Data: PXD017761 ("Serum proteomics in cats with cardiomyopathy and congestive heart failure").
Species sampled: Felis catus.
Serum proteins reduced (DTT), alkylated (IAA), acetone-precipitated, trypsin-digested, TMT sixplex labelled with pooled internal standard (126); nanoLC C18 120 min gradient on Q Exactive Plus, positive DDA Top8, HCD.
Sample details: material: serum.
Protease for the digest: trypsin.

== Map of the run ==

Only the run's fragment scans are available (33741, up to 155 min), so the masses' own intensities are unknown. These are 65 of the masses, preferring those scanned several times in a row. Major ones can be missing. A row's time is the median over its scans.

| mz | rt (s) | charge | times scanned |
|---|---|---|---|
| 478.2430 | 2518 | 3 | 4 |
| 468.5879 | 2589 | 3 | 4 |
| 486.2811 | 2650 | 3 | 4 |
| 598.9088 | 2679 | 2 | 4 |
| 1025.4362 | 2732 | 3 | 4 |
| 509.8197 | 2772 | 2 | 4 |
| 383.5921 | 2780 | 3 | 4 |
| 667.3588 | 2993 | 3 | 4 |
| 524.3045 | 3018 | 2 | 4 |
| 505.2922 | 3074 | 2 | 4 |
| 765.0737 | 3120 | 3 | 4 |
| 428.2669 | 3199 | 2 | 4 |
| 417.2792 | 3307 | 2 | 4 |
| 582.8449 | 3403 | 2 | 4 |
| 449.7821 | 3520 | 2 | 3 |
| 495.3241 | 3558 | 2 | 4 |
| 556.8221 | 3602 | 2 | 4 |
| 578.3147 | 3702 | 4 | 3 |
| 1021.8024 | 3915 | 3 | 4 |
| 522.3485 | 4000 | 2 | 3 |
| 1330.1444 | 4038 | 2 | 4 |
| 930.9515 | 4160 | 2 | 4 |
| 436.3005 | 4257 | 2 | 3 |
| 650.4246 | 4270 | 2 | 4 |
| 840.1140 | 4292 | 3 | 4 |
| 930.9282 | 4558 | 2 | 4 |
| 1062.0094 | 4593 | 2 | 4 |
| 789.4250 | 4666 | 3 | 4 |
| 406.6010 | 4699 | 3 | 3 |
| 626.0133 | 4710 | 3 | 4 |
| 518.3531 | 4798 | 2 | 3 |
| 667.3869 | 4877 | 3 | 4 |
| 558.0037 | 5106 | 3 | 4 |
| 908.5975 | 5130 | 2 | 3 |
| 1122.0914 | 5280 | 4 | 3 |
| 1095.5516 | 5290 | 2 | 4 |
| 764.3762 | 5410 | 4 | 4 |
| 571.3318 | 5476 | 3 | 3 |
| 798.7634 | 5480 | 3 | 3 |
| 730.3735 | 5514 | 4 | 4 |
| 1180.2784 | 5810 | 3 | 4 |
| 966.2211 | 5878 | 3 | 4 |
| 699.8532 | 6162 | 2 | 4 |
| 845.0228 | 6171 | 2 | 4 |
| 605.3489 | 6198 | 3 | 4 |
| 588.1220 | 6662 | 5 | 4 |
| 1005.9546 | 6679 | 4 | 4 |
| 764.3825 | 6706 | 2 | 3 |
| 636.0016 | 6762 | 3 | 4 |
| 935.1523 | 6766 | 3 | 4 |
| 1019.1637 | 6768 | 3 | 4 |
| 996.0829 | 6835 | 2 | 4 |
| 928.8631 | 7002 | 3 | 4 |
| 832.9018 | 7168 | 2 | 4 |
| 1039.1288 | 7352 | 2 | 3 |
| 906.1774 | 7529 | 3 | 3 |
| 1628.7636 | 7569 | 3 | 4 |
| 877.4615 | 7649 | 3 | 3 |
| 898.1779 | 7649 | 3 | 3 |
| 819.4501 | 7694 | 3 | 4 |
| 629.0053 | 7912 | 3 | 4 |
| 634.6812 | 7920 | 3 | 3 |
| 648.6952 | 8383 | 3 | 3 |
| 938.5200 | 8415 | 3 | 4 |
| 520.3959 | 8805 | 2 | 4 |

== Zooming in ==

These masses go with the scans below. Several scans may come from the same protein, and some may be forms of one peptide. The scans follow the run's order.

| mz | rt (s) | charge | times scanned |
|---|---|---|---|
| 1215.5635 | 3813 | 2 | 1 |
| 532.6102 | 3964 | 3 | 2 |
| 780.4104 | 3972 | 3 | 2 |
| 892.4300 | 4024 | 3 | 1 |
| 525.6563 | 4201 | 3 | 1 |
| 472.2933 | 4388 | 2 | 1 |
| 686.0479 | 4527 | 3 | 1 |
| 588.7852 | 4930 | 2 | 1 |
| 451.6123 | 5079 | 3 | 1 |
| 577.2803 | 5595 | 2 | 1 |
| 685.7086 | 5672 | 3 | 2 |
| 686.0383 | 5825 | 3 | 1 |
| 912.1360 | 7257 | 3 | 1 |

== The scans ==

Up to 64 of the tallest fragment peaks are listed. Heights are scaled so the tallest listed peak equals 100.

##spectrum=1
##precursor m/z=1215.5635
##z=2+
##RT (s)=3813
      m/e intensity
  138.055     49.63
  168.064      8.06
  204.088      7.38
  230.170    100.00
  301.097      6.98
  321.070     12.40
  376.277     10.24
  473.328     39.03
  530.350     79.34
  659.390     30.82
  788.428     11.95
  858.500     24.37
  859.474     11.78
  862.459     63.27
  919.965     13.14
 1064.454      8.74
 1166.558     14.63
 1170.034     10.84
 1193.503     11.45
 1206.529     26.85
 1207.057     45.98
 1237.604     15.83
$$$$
Plausible peptides: {"C(cam)C(cam)AAEDK(tmt)EAC(cam)FAEEGPK(tmt)": "99%"}
From: Albumin (ALB, P49064)
Peak annotations:
tag ion 230.170
b2 321.070
y1 376.277
y2 473.328
y3 530.350
y4 659.390
y5 788.428
y6 859.474
y11++ 862.459
y12++ 919.965
b7 1064.454
y8 1166.558
b8 1193.503
precursor-NH3++ 1207.057
y9 1237.604

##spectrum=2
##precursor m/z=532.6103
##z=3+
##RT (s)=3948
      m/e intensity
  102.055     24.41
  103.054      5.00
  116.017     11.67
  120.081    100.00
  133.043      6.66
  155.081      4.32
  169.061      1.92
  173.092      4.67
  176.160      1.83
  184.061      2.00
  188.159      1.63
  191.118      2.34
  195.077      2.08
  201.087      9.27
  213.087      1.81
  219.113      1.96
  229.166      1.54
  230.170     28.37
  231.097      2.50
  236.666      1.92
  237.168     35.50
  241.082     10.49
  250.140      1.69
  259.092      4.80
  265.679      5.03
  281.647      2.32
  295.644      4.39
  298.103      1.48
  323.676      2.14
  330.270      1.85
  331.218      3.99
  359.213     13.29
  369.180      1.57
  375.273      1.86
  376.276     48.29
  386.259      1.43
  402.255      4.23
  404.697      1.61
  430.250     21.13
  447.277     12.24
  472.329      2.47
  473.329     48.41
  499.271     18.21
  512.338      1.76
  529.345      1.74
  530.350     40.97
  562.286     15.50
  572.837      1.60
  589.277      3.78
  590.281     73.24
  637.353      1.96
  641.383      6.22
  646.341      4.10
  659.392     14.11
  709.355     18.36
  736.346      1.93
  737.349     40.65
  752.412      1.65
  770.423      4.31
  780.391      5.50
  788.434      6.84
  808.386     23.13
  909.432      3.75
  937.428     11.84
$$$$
Relative to scan 1, this peptide measures about 834.30 Da lighter. Shared peaks include that scan's y1, y2, y3, y4 and y5.
Plausible peptides: {"(tmt)-EAC(cam)FAEEGPK(tmt)": "99%"}
From: Albumin (ALB, P49064)
Peak annotations:
imm E 102.055
imm F 120.081
imm C(cam) 133.043
int(GP) 155.081
int(AE-CO) 173.092
int(FA-CO) 191.118
int(AE) 201.087
int(FA) 219.113
tag ion 230.170
int(EE-CO) 231.097
y2++ 237.168
int(EE-H2O) 241.082
int(EE) 259.092
y3++ 265.679
a1 331.218
b1 359.213
y1 376.276
a2 402.255
b2 430.250
y2 473.329
y3-H2O 512.338
y3 530.350
a3 562.286
b3 590.281
y4-H2O 641.383
y4 659.392
a4 709.355
b4 737.349
y5-H2O 770.423
a5 780.391
y5 788.434
b5 808.386
a6 909.432
b6 937.428

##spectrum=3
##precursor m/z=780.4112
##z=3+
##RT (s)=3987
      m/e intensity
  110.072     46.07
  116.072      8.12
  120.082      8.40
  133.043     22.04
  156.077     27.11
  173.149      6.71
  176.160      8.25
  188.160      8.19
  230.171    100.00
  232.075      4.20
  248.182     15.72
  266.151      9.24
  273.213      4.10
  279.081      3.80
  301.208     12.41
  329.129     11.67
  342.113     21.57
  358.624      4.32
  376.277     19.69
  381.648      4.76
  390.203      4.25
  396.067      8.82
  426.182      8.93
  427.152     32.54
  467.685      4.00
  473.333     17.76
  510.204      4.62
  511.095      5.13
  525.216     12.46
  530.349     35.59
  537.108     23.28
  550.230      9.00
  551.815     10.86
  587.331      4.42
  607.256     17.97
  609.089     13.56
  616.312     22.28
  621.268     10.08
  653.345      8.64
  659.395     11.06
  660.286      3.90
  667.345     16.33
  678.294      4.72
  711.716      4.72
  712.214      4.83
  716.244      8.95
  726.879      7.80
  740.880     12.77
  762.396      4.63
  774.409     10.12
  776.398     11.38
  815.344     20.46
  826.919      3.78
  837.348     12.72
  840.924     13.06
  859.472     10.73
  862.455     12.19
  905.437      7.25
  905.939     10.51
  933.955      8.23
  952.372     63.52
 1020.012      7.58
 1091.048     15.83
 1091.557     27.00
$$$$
Compared with scan 1, the neutral mass is about 90.90 Da lighter. Recurring here: that scan's y1, y2, y3, y4, y6 and y11++.
Plausible peptides: {"(tmt)-AAEDK(tmt)EAC(cam)FAEEGPK(tmt)": "99%"}
From: Albumin (ALB, P49064)
Peak annotations:
imm F 120.082
imm C(cam) 133.043
tag ion 230.171
a1 273.213
b1 301.208
y1 376.277
y2 473.333
y3 530.349
b6++ 551.815
b7++ 587.331
b4 616.312
y4 659.395
b8++ 667.345
b9++ 740.880
precursor-H2O+++ 774.409
b10++ 776.398
b11++ 840.924
y6 859.472
y11++ 862.455
b12++ 905.437
b12++ isotope 905.939
b13++ 933.955
y14++ 1020.012

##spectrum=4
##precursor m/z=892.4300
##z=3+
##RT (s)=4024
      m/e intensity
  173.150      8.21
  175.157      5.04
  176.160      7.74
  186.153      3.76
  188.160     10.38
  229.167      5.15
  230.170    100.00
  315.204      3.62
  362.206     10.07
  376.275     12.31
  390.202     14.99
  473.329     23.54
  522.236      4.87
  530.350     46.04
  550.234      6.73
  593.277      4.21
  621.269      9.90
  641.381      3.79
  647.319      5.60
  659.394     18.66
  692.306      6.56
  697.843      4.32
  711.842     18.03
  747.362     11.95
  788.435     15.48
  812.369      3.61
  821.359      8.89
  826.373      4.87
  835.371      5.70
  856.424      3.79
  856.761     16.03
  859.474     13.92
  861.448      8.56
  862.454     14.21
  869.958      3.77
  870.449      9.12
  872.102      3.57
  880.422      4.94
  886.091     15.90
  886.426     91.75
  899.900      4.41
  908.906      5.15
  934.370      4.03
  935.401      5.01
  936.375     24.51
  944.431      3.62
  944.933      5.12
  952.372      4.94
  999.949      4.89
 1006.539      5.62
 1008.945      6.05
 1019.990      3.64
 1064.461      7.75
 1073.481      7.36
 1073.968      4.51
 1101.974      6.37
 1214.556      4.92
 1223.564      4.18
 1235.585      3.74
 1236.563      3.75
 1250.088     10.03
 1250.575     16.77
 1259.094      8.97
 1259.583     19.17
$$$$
Plausible peptides: unassigned

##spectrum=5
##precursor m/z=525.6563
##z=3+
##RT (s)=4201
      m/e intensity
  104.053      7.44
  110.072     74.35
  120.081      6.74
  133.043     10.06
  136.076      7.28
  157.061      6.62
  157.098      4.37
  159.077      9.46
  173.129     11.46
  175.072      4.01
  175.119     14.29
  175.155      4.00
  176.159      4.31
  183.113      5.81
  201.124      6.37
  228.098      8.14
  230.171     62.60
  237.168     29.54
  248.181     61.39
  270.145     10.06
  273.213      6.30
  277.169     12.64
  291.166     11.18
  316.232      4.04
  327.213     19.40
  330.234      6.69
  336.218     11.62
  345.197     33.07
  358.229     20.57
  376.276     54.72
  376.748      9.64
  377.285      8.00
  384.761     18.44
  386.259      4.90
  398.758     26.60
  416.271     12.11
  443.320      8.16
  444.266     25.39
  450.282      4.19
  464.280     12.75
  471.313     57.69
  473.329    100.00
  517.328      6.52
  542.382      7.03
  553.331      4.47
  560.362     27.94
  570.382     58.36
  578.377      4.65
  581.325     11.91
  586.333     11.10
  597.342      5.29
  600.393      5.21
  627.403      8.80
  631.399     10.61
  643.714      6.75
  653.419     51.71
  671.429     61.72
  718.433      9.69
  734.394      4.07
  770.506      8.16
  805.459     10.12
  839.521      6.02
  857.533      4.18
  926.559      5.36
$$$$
Plausible peptides: {"(tmt)-GALVTVSSASPK(tmt)": "99%"}
From: IgH variable region (A0A291NGU8)
Peak annotations:
int(SS-H2O) 157.061
int(SA) 159.077
int(VT-CO) 173.129
int(SS) 175.072
int(VT-H2O) 183.113
int(VT) 201.124
tag ion 230.171
y2++ 237.168
a2 330.234
b2 358.229
y1 376.276
a3 443.320
b3 471.313
y2 473.329
y3 560.362
b4 570.382
y4 631.399
b5-H2O 653.419
b5 671.429
y5 718.433
y6 805.459
b7-H2O 839.521
b7 857.533
b8-H2O 926.559

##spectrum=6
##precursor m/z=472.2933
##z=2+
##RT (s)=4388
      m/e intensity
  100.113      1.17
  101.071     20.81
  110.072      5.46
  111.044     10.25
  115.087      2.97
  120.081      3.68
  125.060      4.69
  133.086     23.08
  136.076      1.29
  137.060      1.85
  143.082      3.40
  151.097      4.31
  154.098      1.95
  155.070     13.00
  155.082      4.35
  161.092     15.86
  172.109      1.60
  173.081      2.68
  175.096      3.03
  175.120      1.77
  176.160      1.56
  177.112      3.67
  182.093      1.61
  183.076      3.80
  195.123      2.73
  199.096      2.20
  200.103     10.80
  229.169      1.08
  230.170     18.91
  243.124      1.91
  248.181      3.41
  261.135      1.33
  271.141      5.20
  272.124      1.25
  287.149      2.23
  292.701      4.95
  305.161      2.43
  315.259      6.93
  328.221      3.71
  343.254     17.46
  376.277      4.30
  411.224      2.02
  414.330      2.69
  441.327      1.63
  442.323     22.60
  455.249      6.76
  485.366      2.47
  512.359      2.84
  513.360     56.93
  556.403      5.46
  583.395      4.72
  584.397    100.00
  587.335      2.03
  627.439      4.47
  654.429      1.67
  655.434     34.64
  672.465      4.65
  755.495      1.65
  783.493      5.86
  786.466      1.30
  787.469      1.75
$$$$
Plausible peptides: {"(tmt)-LVAAAQAA": "99%"}
From: Albumin (ALB, P49064)
Peak annotations:
imm Q 101.071
y2-H2O 143.082
y2 161.092
int(AQ-CO) 172.109
int(AQ) 200.103
tag ion 230.170
y3-H2O 271.141
y3-NH3 272.124
a1 315.259
b1 343.254
a2 414.330
b2 442.323
a3 485.366
b3 513.360
a4 556.403
b4 584.397
a5 627.439
b5 655.434
a6 755.495
b6 783.493

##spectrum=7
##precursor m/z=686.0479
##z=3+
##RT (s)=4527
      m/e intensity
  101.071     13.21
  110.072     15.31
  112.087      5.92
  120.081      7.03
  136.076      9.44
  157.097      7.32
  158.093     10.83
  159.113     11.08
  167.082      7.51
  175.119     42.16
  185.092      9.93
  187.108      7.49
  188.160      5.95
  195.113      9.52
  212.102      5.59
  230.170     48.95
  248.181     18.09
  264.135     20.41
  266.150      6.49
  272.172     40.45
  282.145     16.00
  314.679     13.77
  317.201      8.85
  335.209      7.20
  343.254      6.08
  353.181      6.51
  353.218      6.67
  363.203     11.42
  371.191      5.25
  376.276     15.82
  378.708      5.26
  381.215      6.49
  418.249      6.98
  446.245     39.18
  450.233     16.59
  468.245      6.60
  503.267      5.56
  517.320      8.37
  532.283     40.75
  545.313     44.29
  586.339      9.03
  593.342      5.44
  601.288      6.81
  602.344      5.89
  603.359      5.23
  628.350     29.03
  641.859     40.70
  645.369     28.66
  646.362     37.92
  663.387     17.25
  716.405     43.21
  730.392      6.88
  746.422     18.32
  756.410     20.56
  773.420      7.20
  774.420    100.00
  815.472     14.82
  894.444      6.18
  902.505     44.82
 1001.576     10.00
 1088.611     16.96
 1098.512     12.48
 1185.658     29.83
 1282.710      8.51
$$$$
Plausible peptides: {"(tmt)-SEVTQPPSVSVALGQTAR": "99%"}
From: Ig lambda variable (A0A291NH97)
Peak annotations:
imm Q 101.071
imm R-NH3 112.087
int(PS-CO) 157.097
y1-NH3 158.093
int(SV-CO) 159.113
int(PS-H2O) 167.082
y1 175.119
int(PS) 185.092
int(SV) 187.108
int(PP) 195.113
tag ion 230.170
int(PPS-H2O) 264.135
int(PPS) 282.145
b1 317.201
int(PSVS) 371.191
int(PPSV) 381.215
a2 418.249
b2 446.245
int(PPSVS) 468.245
a3 517.320
y5 532.283
b3 545.313
b4-H2O 628.350
y13++ 641.859
y6 645.369
b4 646.362
y7 716.405
a5 746.422
y15++ 756.410
b5 774.420
y8 815.472
y9 902.505
y10 1001.576
y11 1088.611
y12 1185.658
y13 1282.710

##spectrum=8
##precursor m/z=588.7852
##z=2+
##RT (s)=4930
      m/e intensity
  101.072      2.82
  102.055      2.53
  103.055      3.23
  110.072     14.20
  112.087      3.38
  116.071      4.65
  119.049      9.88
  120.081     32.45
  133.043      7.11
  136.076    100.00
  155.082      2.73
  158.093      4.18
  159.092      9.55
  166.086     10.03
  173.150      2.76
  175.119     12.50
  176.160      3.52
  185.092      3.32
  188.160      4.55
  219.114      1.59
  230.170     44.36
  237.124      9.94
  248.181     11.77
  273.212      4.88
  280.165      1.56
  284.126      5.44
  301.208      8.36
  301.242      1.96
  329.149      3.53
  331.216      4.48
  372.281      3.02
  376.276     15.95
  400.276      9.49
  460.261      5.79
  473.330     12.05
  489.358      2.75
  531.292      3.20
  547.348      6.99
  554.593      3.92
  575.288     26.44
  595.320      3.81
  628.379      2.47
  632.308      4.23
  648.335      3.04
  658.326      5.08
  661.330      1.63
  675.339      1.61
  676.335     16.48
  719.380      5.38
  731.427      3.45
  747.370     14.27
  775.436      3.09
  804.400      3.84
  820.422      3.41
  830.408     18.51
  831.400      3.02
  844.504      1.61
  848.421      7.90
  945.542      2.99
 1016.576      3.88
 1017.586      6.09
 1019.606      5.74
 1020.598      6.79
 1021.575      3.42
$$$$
Plausible peptides: {"(tmt)-TEDTATYF": "99%"}
From: IgH variable region (A0A291NGU8)
Peak annotations:
imm E 102.055
imm F 120.081
imm Y 136.076
y1 166.086
tag ion 230.170
y2 329.149
b1 331.216
b2 460.261
b3 575.288
b4-H2O 658.326
b4 676.335
a5 719.380
b5 747.370
a6 820.422
b6-H2O 830.408
b6 848.421

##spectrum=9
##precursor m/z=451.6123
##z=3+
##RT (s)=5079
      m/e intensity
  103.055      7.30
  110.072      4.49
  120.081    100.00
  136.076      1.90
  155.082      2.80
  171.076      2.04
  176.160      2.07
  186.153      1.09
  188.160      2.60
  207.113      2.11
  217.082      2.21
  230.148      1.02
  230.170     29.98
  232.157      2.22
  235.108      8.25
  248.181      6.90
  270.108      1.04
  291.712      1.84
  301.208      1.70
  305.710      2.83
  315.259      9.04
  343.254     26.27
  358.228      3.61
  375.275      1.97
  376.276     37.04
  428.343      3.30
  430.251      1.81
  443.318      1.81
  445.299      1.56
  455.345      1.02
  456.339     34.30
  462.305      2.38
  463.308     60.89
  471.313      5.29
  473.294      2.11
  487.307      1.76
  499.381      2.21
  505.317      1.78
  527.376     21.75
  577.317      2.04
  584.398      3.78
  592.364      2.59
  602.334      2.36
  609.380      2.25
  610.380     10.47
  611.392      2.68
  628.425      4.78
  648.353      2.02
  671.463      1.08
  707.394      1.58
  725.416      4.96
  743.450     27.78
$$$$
Plausible peptides: {"(tmt)-LLATDFSK(tmt)": "99%"}
From: Protein AMBP (AMBP, E1CJT2)
Peak annotations:
imm F 120.081
int(FS-CO) 207.113
int(TD) 217.082
tag ion 230.170
y2++ 232.157
int(FS) 235.108
a1 315.259
b1 343.254
y1 376.276
a2 428.343
y2-H2O 445.299
b2 456.339
y2 463.308
a3 499.381
b3 527.376
y3-H2O 592.364
y3 610.380
b4 628.425
y4-H2O 707.394
b5 743.450

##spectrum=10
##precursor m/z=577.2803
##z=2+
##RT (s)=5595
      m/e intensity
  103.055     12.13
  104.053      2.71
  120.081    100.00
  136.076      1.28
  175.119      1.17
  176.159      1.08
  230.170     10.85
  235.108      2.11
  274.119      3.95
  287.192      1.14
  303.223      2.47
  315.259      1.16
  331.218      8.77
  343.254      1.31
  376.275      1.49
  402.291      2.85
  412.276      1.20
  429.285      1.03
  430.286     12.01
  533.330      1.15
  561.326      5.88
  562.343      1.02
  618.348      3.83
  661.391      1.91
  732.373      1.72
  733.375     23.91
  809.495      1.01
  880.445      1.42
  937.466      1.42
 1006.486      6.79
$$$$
Plausible peptides: no confident match

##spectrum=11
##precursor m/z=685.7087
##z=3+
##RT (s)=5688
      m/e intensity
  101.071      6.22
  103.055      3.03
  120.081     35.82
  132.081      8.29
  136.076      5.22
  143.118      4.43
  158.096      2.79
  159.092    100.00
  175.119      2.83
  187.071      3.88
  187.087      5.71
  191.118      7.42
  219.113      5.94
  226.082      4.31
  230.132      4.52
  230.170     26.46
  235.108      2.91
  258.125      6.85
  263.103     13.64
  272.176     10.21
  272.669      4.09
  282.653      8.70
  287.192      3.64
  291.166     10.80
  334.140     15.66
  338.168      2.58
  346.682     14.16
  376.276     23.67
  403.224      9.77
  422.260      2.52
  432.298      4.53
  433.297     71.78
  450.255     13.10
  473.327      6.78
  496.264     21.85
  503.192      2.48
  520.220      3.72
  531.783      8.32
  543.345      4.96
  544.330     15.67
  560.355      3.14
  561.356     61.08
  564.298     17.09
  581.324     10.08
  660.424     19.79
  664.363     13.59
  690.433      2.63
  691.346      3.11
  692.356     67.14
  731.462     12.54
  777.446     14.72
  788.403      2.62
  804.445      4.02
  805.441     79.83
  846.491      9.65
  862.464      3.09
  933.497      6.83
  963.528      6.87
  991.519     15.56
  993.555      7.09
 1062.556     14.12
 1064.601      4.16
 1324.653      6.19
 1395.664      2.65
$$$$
Plausible peptides: {"(tmt)-GYNQLWAFDAVQGK(tmt)": "99%"}
From: Protein AMBP (AMBP, E1CJT2)
Peak annotations:
imm Q 101.071
imm F 120.081
imm Y 136.076
imm W 159.092
int(DA) 187.071
int(AF-CO) 191.118
int(AF) 219.113
tag ion 230.170
int(FD-CO) 235.108
int(WA) 258.125
int(FD) 263.103
y3-NH3++ 272.669
b1 287.192
int(AFD) 334.140
y1 376.276
a2 422.260
y2 433.297
b2 450.255
int(WAFD) 520.220
y3-H2O 543.345
y3-NH3 544.330
y3 561.356
b3 564.298
y4 660.424
a4 664.363
b4 692.356
y5 731.462
a5 777.446
b5 805.441
y6 846.491
a6 963.528
b6 991.519
y7 993.555
b7 1062.556
y8 1064.601
b9 1324.653

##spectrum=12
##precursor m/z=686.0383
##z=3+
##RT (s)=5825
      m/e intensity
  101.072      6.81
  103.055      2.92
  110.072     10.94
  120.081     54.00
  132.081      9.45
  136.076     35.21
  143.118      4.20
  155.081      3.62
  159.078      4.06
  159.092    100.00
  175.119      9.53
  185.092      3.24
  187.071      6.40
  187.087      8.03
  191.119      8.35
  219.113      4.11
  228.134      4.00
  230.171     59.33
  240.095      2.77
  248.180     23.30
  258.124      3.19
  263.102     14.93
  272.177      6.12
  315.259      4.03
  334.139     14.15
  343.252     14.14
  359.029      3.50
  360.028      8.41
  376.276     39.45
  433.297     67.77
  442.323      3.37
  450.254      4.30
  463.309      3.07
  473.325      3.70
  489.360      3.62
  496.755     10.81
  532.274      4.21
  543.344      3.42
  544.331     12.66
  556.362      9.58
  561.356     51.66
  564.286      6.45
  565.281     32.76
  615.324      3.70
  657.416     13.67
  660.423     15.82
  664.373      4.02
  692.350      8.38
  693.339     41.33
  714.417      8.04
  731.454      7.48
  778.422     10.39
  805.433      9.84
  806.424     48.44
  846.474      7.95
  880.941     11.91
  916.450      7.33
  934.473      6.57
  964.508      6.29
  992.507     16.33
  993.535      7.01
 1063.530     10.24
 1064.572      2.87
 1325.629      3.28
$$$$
Relative to scan 11, this peptide measures about 0.99 Da heavier. Recurring here: that scan's b2, y1, y2, y3, y4 and y5. Moved by the same mass: scan 11's b3 to 565.281, b4 to 693.339, b5 to 806.424, b6 to 992.507, b7 to 1063.530.
Plausible peptides: {"(tmt)-GYN(deam)QLWAFDAVQGK(tmt)": "98%"}
From: Protein AMBP (AMBP, E1CJT2)
Peak annotations:
imm Q 101.072
imm F 120.081
imm Y 136.076
imm W 159.092
int(DA) 187.071
int(AF-CO) 191.119
int(AF) 219.113
int(VQ) 228.134
tag ion 230.171
int(WA) 258.124
int(FD) 263.102
int(AFD) 334.139
y1 376.276
y2 433.297
b2 450.254
y3-H2O 543.344
y3-NH3 544.331
y3 561.356
b3 565.281
y4 660.423
b4 693.339
y5 731.454
b5 806.424
a6 964.508
b6 992.507
b7 1063.530
b9 1325.629

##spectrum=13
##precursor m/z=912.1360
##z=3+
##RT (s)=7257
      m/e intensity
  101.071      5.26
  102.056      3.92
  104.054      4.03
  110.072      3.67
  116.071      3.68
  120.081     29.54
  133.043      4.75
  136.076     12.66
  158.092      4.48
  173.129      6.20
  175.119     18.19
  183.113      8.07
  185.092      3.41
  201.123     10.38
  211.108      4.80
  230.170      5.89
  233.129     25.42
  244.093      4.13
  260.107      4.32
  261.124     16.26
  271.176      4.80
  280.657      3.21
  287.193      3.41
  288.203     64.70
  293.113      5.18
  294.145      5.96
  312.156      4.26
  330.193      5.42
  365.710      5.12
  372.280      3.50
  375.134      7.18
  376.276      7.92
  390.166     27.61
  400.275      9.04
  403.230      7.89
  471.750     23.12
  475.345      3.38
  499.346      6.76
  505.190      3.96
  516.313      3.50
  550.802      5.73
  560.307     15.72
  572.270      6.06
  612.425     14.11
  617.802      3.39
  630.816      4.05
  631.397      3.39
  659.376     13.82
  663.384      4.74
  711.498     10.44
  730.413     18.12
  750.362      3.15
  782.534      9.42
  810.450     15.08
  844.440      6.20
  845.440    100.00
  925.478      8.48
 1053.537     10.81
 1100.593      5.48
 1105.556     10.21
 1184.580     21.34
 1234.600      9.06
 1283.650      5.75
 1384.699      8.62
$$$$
Plausible peptides: {"(tmt)-GC(cam)LQTC(cam)RTVAAC(cam)NLPIVTGPC(cam)R as its M+1 isotope": "25%"}
From: Protein AMBP (AMBP, E1CJT2), if the peptide is right
Peak annotations:
imm Q 101.071
imm C(cam) 133.043
y1-NH3 158.092
y1 175.119
tag ion 230.170
b1 287.193
b3 560.307
y5-H2O 572.270
b7 1105.556

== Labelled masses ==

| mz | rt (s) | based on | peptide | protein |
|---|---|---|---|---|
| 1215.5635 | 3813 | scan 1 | C(cam)C(cam)AAEDK(tmt)EAC(cam)FAEEGPK(tmt) | ALB |
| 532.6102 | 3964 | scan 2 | (tmt)-EAC(cam)FAEEGPK(tmt) | ALB |
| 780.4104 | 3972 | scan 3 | (tmt)-AAEDK(tmt)EAC(cam)FAEEGPK(tmt) | ALB |
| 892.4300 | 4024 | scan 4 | not assigned | - |
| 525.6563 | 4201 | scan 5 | (tmt)-GALVTVSSASPK(tmt) | IgH variable region (A0A291NGU8) |
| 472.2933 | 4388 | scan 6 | (tmt)-LVAAAQAA | ALB |
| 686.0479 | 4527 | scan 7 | (tmt)-SEVTQPPSVSVALGQTAR | Ig lambda variable (A0A291NH97) |
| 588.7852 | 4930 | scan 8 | (tmt)-TEDTATYF | IgH variable region (A0A291NGU8) |
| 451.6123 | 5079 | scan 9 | (tmt)-LLATDFSK(tmt) | AMBP |
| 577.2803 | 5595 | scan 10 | not assigned | - |
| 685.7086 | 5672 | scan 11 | (tmt)-GYNQLWAFDAVQGK(tmt) | AMBP |
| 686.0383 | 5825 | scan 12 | (tmt)-GYN(deam)QLWAFDAVQGK(tmt) | AMBP |
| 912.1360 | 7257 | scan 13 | (tmt)-GC(cam)LQTC(cam)RTVAAC(cam)NLPIVTGPC(cam)R as its M+1 isotope (only a guess) | AMBP, if the peptide is right |

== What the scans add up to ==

- Scans 1, 2, 3 and 6: 4 peptides of Albumin (ALB, P49064). These scans cover residues 582-606 of its 608 residues.
- Scans 5 and 8: 2 peptides of IgH variable region (A0A291NGU8). These scans cover residues 107-114 and 128-139 of its 164 residues.
- Scans 9, 11 and 12: 2 peptides of Protein AMBP (AMBP, E1CJT2). These scans cover residues 219-226 and 298-311 of its 352 residues. Scan 13 may belong here too.